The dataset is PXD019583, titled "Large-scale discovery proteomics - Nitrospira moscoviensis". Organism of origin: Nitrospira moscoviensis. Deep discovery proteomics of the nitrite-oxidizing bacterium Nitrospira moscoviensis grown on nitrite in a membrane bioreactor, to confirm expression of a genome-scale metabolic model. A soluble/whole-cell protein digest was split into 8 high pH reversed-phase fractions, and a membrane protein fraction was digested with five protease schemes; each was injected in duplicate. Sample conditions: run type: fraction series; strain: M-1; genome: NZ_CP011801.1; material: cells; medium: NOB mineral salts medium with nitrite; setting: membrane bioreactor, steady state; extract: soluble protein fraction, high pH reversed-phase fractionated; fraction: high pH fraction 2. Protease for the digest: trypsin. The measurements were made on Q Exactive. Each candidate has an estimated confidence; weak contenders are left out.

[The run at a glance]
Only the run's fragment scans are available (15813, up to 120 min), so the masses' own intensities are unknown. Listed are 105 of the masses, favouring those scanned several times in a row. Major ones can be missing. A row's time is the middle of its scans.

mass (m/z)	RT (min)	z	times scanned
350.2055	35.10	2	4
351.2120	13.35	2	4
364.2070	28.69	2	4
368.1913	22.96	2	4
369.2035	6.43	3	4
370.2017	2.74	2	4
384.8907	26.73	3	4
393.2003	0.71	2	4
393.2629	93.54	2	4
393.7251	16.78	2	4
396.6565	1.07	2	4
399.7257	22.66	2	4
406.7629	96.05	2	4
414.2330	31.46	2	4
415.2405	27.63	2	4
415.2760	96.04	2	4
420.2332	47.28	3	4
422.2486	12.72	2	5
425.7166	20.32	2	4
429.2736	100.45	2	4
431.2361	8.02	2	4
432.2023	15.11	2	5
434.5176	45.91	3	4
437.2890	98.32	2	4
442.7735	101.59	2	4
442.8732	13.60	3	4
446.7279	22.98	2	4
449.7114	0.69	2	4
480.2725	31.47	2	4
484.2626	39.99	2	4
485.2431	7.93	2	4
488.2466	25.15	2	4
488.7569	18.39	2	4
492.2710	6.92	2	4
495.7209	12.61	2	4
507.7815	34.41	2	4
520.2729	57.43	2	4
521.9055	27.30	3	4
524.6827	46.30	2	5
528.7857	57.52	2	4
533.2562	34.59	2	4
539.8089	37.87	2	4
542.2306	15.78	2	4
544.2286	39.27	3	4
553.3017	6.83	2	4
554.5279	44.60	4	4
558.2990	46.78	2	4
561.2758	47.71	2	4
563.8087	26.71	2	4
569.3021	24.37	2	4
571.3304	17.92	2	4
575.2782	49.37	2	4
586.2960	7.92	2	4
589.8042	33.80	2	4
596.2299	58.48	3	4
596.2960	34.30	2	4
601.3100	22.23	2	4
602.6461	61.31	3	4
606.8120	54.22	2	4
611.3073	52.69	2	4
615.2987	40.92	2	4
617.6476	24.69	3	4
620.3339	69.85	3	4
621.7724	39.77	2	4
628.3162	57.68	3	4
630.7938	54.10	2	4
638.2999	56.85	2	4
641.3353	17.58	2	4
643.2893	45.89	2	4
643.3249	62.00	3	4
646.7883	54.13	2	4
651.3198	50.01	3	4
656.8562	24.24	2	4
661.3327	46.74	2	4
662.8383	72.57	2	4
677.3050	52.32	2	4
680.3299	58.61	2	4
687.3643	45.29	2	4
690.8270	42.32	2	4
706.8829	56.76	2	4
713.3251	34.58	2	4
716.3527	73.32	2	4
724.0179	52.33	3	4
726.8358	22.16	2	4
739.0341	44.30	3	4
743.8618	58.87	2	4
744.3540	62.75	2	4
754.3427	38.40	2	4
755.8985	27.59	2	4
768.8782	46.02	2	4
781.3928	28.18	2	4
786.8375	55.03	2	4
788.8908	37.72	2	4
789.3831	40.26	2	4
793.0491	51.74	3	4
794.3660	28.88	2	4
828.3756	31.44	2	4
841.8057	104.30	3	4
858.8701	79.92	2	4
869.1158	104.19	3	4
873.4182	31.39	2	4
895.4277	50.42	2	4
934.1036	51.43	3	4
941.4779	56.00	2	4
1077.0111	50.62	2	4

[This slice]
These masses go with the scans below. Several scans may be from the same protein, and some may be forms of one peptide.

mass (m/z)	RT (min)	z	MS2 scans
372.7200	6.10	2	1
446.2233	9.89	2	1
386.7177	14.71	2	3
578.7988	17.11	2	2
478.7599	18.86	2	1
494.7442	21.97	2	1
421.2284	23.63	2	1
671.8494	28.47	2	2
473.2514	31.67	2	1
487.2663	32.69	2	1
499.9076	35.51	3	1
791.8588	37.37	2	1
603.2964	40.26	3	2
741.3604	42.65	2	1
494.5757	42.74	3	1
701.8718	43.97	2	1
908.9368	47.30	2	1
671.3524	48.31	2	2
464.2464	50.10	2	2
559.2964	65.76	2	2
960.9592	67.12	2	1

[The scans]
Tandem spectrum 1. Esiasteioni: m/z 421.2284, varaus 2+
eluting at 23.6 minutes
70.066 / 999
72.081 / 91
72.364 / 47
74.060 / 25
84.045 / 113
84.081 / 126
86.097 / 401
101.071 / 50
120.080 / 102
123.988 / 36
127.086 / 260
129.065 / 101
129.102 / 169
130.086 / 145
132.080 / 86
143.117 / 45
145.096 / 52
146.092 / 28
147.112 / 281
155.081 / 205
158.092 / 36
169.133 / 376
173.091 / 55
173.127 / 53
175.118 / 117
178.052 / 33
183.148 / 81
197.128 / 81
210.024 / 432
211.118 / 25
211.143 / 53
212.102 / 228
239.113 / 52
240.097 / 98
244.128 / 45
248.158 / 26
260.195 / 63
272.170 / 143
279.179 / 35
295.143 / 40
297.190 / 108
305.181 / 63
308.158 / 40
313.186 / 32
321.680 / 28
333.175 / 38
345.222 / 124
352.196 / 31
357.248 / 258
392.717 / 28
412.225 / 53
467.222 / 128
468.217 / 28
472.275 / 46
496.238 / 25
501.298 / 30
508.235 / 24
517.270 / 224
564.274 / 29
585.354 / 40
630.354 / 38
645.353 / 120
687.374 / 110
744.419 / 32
Proposed sequence: GPGIGDVAR [very high, 99%]
Fragment matches:
70.066,imm(P)
72.081,imm(V)
86.097,imm(L/I)
127.086,a(2)
155.081,b(2)
158.092,y(1)-NH3
175.118,y(1)
212.102,b(3)
345.222,y(3)
392.717,y(8)++
412.225,p-H2O++
517.270,y(5)
630.354,y(6)
687.374,y(7)

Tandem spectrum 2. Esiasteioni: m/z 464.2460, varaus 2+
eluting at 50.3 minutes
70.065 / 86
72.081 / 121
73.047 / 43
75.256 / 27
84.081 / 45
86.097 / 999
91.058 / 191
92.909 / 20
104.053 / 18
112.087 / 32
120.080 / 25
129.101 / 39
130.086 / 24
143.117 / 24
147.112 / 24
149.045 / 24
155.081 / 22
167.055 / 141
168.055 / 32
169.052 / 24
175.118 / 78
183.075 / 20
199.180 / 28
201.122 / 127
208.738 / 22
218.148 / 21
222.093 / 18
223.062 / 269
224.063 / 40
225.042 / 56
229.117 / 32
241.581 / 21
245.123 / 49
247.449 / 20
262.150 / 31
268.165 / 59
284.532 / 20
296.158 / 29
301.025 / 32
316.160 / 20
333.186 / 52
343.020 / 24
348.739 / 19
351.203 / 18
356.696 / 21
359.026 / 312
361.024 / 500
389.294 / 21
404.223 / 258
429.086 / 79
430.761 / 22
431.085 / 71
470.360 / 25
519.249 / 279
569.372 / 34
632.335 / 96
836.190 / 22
Proposed sequence: [Gln->pyro-Glu]-QAILDAASR [very high, 99%]
Fragment matches:
86.097,imm(L/I)
112.087,imm(R-NH3)
155.081,a(2)
175.118,y(1)
183.075,b(2)
201.122,int. LD-CO
229.117,int. LD
245.123,y(2)-NH3
262.150,y(2)
268.165,a(3)
296.158,b(3)
316.160,y(3)-NH3
333.186,y(3)
404.223,y(4)
519.249,y(5)
632.335,y(6)

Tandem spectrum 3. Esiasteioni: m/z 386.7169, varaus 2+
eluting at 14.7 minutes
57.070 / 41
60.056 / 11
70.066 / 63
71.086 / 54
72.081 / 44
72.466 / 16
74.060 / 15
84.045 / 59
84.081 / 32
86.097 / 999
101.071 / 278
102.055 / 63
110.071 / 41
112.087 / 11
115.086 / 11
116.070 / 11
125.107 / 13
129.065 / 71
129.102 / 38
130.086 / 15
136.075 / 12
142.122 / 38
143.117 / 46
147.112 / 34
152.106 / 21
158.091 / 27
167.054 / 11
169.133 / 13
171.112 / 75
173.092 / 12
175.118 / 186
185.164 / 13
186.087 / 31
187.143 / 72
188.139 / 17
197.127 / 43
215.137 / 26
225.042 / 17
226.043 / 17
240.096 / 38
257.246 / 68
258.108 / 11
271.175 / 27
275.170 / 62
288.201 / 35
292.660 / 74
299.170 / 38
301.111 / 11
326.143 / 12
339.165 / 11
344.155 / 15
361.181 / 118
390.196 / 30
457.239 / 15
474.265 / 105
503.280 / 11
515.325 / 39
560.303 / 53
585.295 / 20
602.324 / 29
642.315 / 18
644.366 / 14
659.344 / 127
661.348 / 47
Proposed sequence: LGQLGER [very high, 98%]
Fragment matches:
84.045,imm(E-H2O)
86.097,imm(L/I)
101.071,imm(Q)
102.055,imm(E)
112.087,imm(R-NH3)
143.117,a(2)
158.091,y(1)-NH3
171.112,b(2)
175.118,y(1)
186.087,int. GQ
271.175,a(3)
292.660,y(5)-H2O++
299.170,b(3)
344.155,y(3)-NH3
361.181,y(3)
457.239,y(4)-NH3
474.265,y(4)
585.295,y(5)-NH3
602.324,y(5)
642.315,y(6)-NH3
659.344,y(6)

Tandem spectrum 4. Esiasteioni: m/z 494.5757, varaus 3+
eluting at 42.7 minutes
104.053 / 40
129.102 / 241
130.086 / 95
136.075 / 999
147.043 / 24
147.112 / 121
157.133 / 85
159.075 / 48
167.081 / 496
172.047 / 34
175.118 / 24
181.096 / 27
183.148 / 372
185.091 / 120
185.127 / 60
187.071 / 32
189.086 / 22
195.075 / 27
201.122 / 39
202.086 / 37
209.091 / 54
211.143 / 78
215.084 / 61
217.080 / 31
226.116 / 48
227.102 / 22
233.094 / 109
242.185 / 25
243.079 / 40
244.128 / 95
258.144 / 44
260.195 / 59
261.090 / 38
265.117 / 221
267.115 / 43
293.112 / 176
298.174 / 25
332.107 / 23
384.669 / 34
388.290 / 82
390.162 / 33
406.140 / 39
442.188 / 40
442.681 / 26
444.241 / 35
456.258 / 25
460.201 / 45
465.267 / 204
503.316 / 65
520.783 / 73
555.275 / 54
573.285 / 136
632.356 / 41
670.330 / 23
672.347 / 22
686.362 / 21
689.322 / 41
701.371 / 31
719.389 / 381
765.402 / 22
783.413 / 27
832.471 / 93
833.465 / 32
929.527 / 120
Proposed sequence: EMYEPISEDKLK [very high, 99%]
Fragment matches:
104.053,imm(M)
129.102,y(1)-H2O
130.086,y(1)-NH3
136.075,imm(Y)
147.112,y(1)
183.148,int. PI-CO
189.086,int. SE-CO
201.122,int. IS
209.091,int. EP-H2O
211.143,int. PI
217.080,int. SE
227.102,int. EP
233.094,a(2)
242.185,y(2)-H2O
243.079,b(2)-H2O
244.128,int. DK
260.195,y(2)
261.090,b(2)
265.117,int. YE-CO
293.112,int. YE
298.174,int. PIS
332.107,int. SED
388.290,y(3)
390.162,int. YEP
406.140,b(3)-H2O
456.258,y(8)-H2O++
460.201,int. SEDK
465.267,y(8)++
503.316,y(4)
520.783,y(9)-H2O++
632.356,y(5)
719.389,y(6)
832.471,y(7)
929.527,y(8)

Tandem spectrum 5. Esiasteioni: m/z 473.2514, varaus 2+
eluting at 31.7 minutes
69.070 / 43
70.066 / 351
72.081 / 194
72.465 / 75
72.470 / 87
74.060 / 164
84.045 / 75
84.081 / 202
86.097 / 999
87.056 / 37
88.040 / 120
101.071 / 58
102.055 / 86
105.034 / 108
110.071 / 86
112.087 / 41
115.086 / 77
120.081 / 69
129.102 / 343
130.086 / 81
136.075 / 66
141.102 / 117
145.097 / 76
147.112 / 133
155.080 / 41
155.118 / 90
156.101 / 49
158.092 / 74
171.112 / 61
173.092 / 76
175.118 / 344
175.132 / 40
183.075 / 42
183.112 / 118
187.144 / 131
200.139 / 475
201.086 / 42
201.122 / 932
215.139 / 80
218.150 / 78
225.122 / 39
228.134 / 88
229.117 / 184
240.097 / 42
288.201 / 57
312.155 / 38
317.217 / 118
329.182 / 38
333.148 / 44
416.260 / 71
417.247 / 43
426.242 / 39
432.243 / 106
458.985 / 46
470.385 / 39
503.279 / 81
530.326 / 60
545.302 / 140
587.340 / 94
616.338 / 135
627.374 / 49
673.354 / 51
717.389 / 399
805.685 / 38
Proposed sequence: DITAEQLR [very high, 99%]
Fragment matches:
74.060,imm(T)
84.045,imm(E-H2O)
86.097,imm(L/I)
88.040,a(1)
101.071,imm(Q)
102.055,imm(E)
112.087,imm(R-NH3)
145.097,int. TA-CO
155.080,int. TA-H2O
158.092,y(1)-NH3
173.092,int. TA
175.118,y(1)
183.075,int. AE-H2O
187.144,int. IT-CO
201.086,int. AE
201.122,a(2)
215.139,int. IT
229.117,b(2)
288.201,y(2)
312.155,b(3)-H2O
416.260,y(3)
545.302,y(4)
616.338,y(5)
717.389,y(6)

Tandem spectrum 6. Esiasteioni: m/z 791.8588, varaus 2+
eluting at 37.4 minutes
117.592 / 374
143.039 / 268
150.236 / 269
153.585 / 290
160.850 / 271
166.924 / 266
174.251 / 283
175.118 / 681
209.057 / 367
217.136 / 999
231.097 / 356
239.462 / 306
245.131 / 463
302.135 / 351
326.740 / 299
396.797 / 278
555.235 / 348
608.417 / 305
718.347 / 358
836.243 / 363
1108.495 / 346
Proposed sequence: MITEAGFDEERER [high, 90%]
Fragment matches:
175.118,y(1)
217.136,a(2)
245.131,b(2)
302.135,int. TEA
718.347,y(5)
1108.495,y(9)

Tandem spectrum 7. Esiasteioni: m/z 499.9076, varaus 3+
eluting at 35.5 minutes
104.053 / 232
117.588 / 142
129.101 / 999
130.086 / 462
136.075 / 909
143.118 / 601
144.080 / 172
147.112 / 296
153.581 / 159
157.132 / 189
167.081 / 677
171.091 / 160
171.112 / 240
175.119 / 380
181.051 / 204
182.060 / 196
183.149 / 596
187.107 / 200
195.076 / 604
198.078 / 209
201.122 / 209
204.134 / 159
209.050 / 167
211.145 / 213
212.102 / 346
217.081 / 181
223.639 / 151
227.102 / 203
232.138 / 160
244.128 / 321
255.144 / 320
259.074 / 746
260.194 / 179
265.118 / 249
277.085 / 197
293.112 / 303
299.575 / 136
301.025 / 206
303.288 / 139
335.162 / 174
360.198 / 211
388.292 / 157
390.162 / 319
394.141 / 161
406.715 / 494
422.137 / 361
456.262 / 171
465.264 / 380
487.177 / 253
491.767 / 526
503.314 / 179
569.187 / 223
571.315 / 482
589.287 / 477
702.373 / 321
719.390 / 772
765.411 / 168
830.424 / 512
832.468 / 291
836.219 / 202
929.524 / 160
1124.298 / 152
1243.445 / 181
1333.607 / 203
Compared with scan 4, this peptide measures about 16.00 Da heavier. Shared peaks include scan 4's y(1), y(2), y(3), y(4), y(6), y(7), y(8) and y(8)++. Moved by the same mass: that scan's b(2) to 277.085.
Proposed sequence: EM[Oxidation]YEPISEDKLK [very high, 99%]
Fragment matches:
104.053,imm(M)
129.101,y(1)-H2O
130.086,y(1)-NH3
136.075,imm(Y)
147.112,y(1)
259.074,b(2)-H2O
260.194,y(2)
277.085,b(2)
360.198,y(6)++
388.292,y(3)
390.162,int. YEP
422.137,b(3)-H2O
456.262,y(8)-H2O++
465.264,y(8)++
503.314,y(4)
569.187,b(4)
719.390,y(6)
832.468,y(7)
929.524,y(8)
1333.607,b(11)-H2O

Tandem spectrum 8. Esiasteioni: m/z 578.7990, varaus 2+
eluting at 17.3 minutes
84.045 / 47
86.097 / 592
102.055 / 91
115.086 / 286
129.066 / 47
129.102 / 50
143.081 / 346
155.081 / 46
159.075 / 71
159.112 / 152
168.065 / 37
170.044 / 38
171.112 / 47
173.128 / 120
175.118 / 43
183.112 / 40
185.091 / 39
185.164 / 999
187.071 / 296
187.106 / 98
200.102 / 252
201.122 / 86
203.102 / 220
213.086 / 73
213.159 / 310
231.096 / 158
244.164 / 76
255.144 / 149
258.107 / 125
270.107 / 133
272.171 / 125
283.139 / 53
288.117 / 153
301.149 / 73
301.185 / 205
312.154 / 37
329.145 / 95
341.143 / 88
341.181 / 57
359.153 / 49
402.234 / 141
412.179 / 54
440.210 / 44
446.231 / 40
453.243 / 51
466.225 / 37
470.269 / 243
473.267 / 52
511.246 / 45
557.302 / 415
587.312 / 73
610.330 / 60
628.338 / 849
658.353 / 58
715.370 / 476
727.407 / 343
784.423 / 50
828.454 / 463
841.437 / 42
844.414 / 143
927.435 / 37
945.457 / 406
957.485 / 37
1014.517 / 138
Proposed sequence: AAGETVASPTPR [very high, 99%]
Fragment matches:
84.045,imm(E-H2O)
102.055,imm(E)
115.086,a(2)
143.081,b(2)
175.118,y(1)
200.102,b(3)
255.144,y(2)-NH3
258.107,int. AGE
270.107,int. GET-H2O
272.171,y(2)
288.117,int. GET
301.149,a(4)
329.145,b(4)
359.153,int. AGET
412.179,b(5)-H2O
453.243,y(4)-NH3
470.269,y(4)
511.246,b(6)-H2O
557.302,y(5)
610.330,y(6)-H2O
628.338,y(6)
727.407,y(7)
828.454,y(8)
1014.517,y(10)

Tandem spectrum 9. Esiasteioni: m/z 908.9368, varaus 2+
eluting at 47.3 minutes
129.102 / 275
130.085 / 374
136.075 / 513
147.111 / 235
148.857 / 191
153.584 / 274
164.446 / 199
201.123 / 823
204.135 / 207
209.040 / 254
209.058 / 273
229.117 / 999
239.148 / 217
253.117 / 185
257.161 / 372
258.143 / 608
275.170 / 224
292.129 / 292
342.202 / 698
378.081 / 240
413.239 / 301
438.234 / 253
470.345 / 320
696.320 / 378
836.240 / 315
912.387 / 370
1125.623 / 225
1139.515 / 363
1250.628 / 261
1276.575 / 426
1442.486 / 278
Proposed sequence: DLIAQHNLTDEEYQK [very high, 99%]
Fragment matches:
129.102,y(1)-H2O
130.085,y(1)-NH3
136.075,imm(Y)
147.111,y(1)
201.123,a(2)
229.117,b(2)
257.161,y(2)-H2O
258.143,y(2)-NH3
275.170,y(2)
292.129,int. YQ
342.202,b(3)
413.239,b(4)
438.234,y(3)
696.320,y(5)
912.387,y(7)
1139.515,y(9)
1276.575,y(10)

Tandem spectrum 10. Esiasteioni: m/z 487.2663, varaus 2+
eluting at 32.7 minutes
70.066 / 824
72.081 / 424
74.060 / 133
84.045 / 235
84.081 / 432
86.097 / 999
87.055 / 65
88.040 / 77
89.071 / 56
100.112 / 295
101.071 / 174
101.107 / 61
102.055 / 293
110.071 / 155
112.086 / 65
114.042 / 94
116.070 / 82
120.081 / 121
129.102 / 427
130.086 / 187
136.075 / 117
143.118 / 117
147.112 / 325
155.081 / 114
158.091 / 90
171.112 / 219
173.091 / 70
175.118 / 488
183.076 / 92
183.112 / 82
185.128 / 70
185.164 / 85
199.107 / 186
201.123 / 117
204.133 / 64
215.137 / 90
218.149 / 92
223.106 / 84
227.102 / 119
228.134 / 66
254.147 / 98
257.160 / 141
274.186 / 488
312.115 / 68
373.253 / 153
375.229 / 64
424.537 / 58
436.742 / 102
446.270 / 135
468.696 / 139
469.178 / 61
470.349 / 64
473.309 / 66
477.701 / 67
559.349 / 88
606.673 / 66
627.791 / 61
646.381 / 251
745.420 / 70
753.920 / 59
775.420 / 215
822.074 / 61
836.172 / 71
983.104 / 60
Proposed sequence: TPESLASIR [very high, 99%]
Fragment matches:
70.066,imm(P)
74.060,a(1)
84.045,imm(E-H2O)
86.097,imm(L/I)
102.055,imm(E)
112.086,imm(R-NH3)
158.091,y(1)-NH3
171.112,a(2)
175.118,y(1)
199.107,b(2)
375.229,y(3)
436.742,y(8)++
446.270,y(4)
559.349,y(5)
646.381,y(6)
775.420,y(7)

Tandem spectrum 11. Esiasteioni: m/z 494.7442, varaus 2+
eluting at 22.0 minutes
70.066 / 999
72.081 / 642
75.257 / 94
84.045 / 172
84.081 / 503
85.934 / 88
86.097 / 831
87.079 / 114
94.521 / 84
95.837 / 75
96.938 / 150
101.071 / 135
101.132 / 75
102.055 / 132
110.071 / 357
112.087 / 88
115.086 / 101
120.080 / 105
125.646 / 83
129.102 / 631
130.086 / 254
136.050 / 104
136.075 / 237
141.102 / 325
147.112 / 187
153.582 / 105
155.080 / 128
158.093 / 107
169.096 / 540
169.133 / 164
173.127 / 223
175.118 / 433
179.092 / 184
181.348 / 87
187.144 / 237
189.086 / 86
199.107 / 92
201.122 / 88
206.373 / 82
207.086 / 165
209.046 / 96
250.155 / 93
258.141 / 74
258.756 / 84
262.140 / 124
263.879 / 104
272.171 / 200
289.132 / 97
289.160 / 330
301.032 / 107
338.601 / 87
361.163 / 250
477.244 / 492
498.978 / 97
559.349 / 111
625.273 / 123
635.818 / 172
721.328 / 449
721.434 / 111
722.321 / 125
Proposed sequence: APVPGYDNR [low, 45%]
Fragment matches:
70.066,imm(P)
72.081,imm(V)
112.087,imm(R-NH3)
136.075,imm(Y)
141.102,a(2)
158.093,y(1)-NH3
169.096,b(2)
175.118,y(1)
250.155,b(3)-H2O
289.160,y(2)
361.163,y(6)++
721.328,y(6)

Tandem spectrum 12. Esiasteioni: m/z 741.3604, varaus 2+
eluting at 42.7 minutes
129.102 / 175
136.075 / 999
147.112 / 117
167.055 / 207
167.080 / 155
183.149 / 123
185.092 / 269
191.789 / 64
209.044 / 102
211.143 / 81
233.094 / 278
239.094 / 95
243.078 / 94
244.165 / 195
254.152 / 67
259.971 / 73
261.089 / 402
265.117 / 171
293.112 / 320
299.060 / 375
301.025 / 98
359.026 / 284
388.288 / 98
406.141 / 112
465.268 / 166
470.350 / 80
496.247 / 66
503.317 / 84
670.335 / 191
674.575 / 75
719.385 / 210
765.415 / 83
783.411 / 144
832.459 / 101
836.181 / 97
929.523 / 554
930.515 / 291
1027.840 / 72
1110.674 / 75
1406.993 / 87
Same neutral mass as scan 4, at another charge and at about the same time. Recurring here: scan 4's b(2), y(1), y(3), y(4), y(6), y(7), y(8) and y(8)++.
Proposed sequence: EMYEPISEDKLK [very high, 99%]
Fragment matches:
129.102,y(1)-H2O
136.075,imm(Y)
147.112,y(1)
183.149,int. PI-CO
211.143,int. PI
233.094,a(2)
243.078,b(2)-H2O
261.089,b(2)
265.117,int. YE-CO
293.112,int. YE
388.288,y(3)
406.141,b(3)-H2O
465.268,y(8)++
503.317,y(4)
670.335,int. PISEDK
719.385,y(6)
832.459,y(7)
929.523,y(8)

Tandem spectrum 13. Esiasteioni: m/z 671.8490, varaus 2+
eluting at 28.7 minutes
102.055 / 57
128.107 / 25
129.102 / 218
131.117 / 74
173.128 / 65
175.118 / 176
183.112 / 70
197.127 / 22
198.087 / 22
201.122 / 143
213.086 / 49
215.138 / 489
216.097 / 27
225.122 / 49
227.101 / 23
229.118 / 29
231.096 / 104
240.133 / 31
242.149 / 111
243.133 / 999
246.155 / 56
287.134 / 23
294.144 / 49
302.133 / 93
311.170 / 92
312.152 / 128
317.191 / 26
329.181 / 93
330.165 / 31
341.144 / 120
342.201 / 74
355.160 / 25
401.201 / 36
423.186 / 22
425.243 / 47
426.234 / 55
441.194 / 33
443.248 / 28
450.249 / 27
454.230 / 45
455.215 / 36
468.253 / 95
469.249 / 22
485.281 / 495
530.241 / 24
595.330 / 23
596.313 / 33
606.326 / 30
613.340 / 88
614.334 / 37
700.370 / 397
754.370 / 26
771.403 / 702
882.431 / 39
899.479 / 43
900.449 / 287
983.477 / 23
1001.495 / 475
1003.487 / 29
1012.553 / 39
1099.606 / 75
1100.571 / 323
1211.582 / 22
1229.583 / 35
Proposed sequence: IEVTEASQPAAAR [very high, 99%]
Fragment matches:
102.055,imm(E)
173.128,int. VT-CO
175.118,y(1)
183.112,int. VT-H2O
198.087,int. SQ-H2O
201.122,int. VT
213.086,int. TE-H2O
215.138,a(2)
216.097,int. SQ
225.122,b(2)-H2O
229.118,int. EV
231.096,int. TE
240.133,int. PAA
243.133,b(2)
246.155,y(2)
287.134,int. ASQ
302.133,int. TEA
311.170,int. PAAA
312.152,int. EVT-H2O
317.191,y(3)
330.165,int. EVT
342.201,b(3)
401.201,int. VTEA
443.248,b(4)
468.253,y(5)-NH3
485.281,y(5)
596.313,y(6)-NH3
613.340,y(6)
700.370,y(7)
771.403,y(8)
882.431,y(9)-H2O
900.449,y(9)
983.477,y(10)-H2O
1001.495,y(10)
1100.571,y(11)

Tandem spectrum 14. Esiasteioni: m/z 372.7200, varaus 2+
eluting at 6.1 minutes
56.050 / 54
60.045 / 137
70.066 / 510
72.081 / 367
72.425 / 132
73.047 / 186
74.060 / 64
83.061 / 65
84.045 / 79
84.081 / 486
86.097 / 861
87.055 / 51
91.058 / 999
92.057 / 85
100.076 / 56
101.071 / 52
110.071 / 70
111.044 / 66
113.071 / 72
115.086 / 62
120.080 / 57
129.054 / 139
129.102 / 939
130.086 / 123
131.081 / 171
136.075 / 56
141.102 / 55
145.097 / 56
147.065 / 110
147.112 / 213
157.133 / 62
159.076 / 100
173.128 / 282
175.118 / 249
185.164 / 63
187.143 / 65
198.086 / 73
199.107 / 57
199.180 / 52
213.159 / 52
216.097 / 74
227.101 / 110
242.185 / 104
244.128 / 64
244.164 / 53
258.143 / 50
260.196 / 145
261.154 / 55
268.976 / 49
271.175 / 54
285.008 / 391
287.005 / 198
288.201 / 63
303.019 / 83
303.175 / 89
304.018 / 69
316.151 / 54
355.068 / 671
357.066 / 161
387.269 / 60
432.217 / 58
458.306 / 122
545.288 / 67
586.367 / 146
Proposed sequence: ASGAAVIR [very high, 99%]
Fragment matches:
60.045,imm(S)
72.081,imm(V)
86.097,imm(L/I)
131.081,a(2)
159.076,b(2)
175.118,y(1)
198.086,b(3)-H2O
216.097,b(3)
271.175,y(2)-NH3
288.201,y(2)
387.269,y(3)
458.306,y(4)
586.367,y(6)

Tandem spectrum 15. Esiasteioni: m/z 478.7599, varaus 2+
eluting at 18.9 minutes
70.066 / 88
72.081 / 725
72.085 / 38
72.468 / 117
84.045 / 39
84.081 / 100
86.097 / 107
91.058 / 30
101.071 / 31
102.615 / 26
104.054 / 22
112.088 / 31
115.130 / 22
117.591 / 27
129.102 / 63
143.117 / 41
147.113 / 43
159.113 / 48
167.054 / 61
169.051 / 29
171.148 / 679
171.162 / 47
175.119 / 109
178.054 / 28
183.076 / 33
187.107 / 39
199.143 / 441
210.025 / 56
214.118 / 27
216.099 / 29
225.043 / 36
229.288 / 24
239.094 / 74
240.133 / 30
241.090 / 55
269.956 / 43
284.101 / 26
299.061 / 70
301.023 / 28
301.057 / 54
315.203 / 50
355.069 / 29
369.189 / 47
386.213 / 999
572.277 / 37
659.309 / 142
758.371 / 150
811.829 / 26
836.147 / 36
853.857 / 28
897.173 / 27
Proposed sequence: VVVSADPGGR [very high, 99%]
Fragment matches:
70.066,imm(P)
72.081,imm(V)
112.088,imm(R-NH3)
159.113,int. VS-CO
171.148,a(2)
175.119,y(1)
187.107,int. VS
199.143,b(2)
369.189,y(4)-NH3
386.213,y(4)
572.277,y(6)
659.309,y(7)
758.371,y(8)

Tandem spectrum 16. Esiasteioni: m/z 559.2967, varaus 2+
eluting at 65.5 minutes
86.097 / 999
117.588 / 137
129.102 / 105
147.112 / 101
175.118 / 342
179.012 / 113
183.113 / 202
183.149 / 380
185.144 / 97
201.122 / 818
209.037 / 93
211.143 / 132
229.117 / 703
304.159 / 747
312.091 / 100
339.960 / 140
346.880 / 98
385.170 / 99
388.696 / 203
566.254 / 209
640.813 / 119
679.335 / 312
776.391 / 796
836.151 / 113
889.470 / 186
Proposed sequence: EVLPLFDER [very high, 99%]
Fragment matches:
86.097,imm(L/I)
175.118,y(1)
183.149,int. LP-CO
201.122,a(2)
211.143,int. LP
229.117,b(2)
304.159,y(2)
388.696,y(6)++
566.254,y(4)
679.335,y(5)
776.391,y(6)
889.470,y(7)

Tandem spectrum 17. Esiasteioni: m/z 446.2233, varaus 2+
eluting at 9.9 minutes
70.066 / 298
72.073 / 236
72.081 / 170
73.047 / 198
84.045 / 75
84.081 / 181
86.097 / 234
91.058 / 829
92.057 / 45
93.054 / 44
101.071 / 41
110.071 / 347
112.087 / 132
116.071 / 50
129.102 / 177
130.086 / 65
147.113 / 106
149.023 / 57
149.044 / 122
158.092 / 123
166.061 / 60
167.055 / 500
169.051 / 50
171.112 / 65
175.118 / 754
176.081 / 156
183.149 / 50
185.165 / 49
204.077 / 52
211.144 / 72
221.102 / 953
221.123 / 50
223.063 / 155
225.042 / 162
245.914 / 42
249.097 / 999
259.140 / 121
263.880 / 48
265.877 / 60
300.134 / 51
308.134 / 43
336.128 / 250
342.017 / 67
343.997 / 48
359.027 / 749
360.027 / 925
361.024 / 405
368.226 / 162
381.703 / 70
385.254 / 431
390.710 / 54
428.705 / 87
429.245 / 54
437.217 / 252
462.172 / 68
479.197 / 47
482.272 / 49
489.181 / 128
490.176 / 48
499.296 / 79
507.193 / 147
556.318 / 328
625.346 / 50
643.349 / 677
Proposed sequence: [Gln->pyro-Glu]-QHSGNPIR [very high, 99%]
Fragment matches:
70.066,imm(P)
84.045,a(1)
86.097,imm(L/I)
101.071,imm(Q)
110.071,imm(H)
112.087,imm(R-NH3)
158.092,y(1)-NH3
175.118,y(1)
183.149,int. PI-CO
211.144,int. PI
221.102,a(2)
249.097,b(2)
308.134,a(3)
336.128,b(3)
368.226,y(3)-NH3
381.703,y(7)-H2O++
385.254,y(3)
390.710,y(7)++
437.217,p-H2O++
479.197,a(5)
482.272,y(4)-NH3
489.181,b(5)-H2O
499.296,y(4)
507.193,b(5)
556.318,y(5)
643.349,y(6)

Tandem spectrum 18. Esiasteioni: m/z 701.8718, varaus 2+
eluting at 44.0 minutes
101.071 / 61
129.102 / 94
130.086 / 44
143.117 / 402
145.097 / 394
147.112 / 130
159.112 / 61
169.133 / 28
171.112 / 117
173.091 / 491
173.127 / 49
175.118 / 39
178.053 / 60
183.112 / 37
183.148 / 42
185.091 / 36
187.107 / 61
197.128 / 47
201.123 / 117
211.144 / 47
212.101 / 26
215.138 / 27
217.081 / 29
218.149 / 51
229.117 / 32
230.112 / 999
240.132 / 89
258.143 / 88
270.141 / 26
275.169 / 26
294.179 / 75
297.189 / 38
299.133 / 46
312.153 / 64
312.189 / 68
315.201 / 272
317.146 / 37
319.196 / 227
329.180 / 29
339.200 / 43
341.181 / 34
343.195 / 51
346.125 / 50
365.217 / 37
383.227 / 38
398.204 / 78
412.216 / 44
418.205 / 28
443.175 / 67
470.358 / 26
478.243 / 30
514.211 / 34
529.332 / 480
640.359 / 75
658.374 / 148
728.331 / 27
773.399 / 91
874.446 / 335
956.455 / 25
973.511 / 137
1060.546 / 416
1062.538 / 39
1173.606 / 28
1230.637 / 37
Proposed sequence: TAGISVTDEPITAK [very high, 99%]
Fragment matches:
129.102,y(1)-H2O
130.086,y(1)-NH3
143.117,int. GI-CO
145.097,a(2)
147.112,y(1)
159.112,int. SV-CO
171.112,int. GI
173.091,b(2)
183.148,int. PI-CO
187.107,int. SV
197.128,int. IT-H2O
201.123,y(2)-NH3
211.144,int. PI
212.101,b(3)-H2O
215.138,int. IT
217.081,int. TD
218.149,y(2)
230.112,b(3)
240.132,int. GIS-H2O
258.143,int. GIS
294.179,int. PIT-H2O
312.189,int. PIT
315.201,a(4)
319.196,y(3)
329.180,int. AGIS
343.195,b(4)
346.125,int. TDE
383.227,int. PITA
412.216,b(5)-H2O
443.175,int. TDEP
529.332,y(5)
640.359,y(6)-H2O
658.374,y(6)
773.399,y(7)
874.446,y(8)
973.511,y(9)
1060.546,y(10)

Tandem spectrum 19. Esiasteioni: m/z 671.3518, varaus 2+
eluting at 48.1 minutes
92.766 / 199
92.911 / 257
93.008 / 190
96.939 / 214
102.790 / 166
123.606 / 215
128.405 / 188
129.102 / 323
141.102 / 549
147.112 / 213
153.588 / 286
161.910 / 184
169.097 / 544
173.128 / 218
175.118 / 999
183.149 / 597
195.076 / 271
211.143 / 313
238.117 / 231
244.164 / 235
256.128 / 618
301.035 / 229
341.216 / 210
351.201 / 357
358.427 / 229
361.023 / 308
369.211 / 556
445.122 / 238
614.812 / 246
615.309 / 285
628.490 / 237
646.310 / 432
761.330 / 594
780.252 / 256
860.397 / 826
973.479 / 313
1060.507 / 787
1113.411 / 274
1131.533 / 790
Proposed sequence: LPASLVDEQVDR [very high, 99%]
Fragment matches:
141.102,int. PA-CO
169.097,int. PA
175.118,y(1)
183.149,a(2)
211.143,b(2)
238.117,int. PAS-H2O
256.128,int. PAS
341.216,a(4)
351.201,b(4)-H2O
369.211,b(4)
614.812,y(11)++
615.309,y(11)++ isotope
646.310,y(5)
761.330,y(6)
860.397,y(7)
973.479,y(8)
1060.507,y(9)
1131.533,y(10)

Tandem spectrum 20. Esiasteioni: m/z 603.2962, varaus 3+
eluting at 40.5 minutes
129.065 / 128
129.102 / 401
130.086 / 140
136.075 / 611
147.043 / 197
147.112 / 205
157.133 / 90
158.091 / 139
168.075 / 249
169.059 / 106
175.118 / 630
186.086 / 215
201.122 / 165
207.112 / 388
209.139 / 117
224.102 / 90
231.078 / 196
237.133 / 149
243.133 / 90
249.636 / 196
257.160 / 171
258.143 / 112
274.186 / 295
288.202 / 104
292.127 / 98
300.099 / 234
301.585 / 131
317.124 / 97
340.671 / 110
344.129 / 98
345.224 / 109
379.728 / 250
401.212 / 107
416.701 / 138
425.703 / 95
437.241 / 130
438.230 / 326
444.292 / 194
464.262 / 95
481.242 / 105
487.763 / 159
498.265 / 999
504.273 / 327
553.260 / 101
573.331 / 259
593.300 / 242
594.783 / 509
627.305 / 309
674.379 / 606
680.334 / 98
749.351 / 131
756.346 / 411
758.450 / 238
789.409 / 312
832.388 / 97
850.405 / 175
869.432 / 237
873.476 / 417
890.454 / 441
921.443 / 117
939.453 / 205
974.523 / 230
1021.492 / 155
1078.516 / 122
Proposed sequence: HVGLGESSTALEEPPER [very high, 99%]
Fragment matches:
158.091,y(1)-NH3
175.118,y(1)
209.139,a(2)
237.133,b(2)
249.636,y(4)++
340.671,b(7)++
401.212,y(3)
425.703,b(9)-H2O++
464.262,b(5)
481.242,y(4)-NH3
498.265,y(4)
593.300,b(6)
627.305,y(5)
680.334,b(7)
749.351,b(8)-H2O
756.346,y(6)
850.405,b(9)-H2O
869.432,y(7)
921.443,b(10)-H2O
939.453,b(10)
Probably co-isolated: QGMTDGLTEVR (2+, m/z 603.79): b(2) 186.086, y(2) 274.186, b(3) 317.124, y(4) 504.273, y(6) 674.379, y(7) 789.409, y(8) 890.454, y(9) 1021.492, y(10) 1078.516

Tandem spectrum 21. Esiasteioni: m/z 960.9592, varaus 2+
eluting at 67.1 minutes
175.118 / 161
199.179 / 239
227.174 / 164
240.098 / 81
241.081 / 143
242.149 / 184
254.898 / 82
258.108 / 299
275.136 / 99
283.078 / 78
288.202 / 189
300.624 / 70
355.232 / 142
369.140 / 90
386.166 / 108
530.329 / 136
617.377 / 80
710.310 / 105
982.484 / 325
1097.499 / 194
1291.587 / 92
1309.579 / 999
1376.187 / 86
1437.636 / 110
Proposed sequence: ILQEQPDDSSYDEILR [very high, 99%]
Fragment matches:
175.118,y(1)
199.179,a(2)
227.174,b(2)
240.098,int. QE-H2O
242.149,int. LQ
258.108,int. QE
288.202,y(2)
355.232,b(3)
386.166,int. QEQ
530.329,y(4)
710.310,y(12)-H2O++
982.484,y(8)
1097.499,y(9)
1291.587,y(11)-H2O
1309.579,y(11)
1437.636,y(12)

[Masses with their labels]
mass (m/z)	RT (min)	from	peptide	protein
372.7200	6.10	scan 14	ASGAAVIR	Haloacid dehalogenase, subfamily IA (A0A0K2GD49)
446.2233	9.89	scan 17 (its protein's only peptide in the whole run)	[Gln->pyro-Glu]-QHSGNPIR	Oxidoreductase domain protein (A0A0K2GG17) (rests on one peptide)
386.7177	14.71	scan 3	LGQLGER	Putative CRISPR-associated protein Cas8a1/Csx13 (A0A0K2GAE4)
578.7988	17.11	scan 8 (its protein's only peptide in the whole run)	AAGETVASPTPR	cbbE (rests on one peptide)
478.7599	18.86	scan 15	VVVSADPGGR	purL
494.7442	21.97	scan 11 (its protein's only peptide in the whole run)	APVPGYDNR (only a guess)	histidine kinase (A0A0K2GCH3), if the peptide is right (rests on one peptide)
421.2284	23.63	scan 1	GPGIGDVAR	Putative anti-sigma regulatory factor, serine/threonine protein kinase (A0A0K2GDR4)
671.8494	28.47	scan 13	IEVTEASQPAAAR	Putative anti-sigma regulatory factor, serine/threonine protein kinase (A0A0K2GDR4)
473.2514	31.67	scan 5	DITAEQLR	gltD
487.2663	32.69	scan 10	TPESLASIR	Haloacid dehalogenase, subfamily IA (A0A0K2GD49)
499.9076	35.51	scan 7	EM[Oxidation]YEPISEDKLK	gltD
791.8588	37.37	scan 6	MITEAGFDEERER	Putative CRISPR-associated protein Cas8a1/Csx13 (A0A0K2GAE4)
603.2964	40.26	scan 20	HVGLGESSTALEEPPER	Putative CRISPR-associated protein Cas8a1/Csx13 (A0A0K2GAE4)
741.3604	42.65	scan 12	EMYEPISEDKLK	gltD
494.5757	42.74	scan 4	EMYEPISEDKLK	gltD
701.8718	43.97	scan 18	TAGISVTDEPITAK	gltD
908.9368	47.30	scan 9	DLIAQHNLTDEEYQK	purL
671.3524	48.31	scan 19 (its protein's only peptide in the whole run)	LPASLVDEQVDR	Ribonuclease BN (A0A0K2GBS7) (rests on one peptide)
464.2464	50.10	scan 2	[Gln->pyro-Glu]-QAILDAASR	purL
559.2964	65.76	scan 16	EVLPLFDER	Putative CRISPR-associated protein Cas8a1/Csx13 (A0A0K2GAE4)
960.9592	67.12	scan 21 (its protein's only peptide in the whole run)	ILQEQPDDSSYDEILR	Uncharacterized protein (A0A0K2GA71) (rests on one peptide)

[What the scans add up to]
- Scans 1 and 13: 2 peptides of Putative anti-sigma regulatory factor, serine/threonine protein kinase (NITMOv2_2684, A0A0K2GDR4). These scans cover residues 6-18 and 79-87 of its 334 residues.
- Scans 2, 9 and 15: 3 peptides of Phosphoribosylformylglycinamidine synthase subunit PurL (purL, A0A0K2G9U4). These scans cover residues 6-20 and 674-692 of its 743 residues.
- Scans 3, 6, 16 and 20: 4 peptides of Putative CRISPR-associated protein Cas8a1/Csx13 (NITMOv2_1505, A0A0K2GAE4). These scans cover residues 163-179, 366-378, 392-398 and 454-462 of its 503 residues.
- Scans 4, 5, 7, 12 and 18: 3 peptides of Glutamate synthase [NADPH] small chain (gltD, A0A0K2GGQ9). These scans cover residues 29-40, 221-228 and 270-283 of its 478 residues.
- Scans 10 and 14: 2 peptides of Haloacid dehalogenase, subfamily IA (NITMOv2_2468, A0A0K2GD49). These scans cover residues 39-47 and 220-227 of its 240 residues.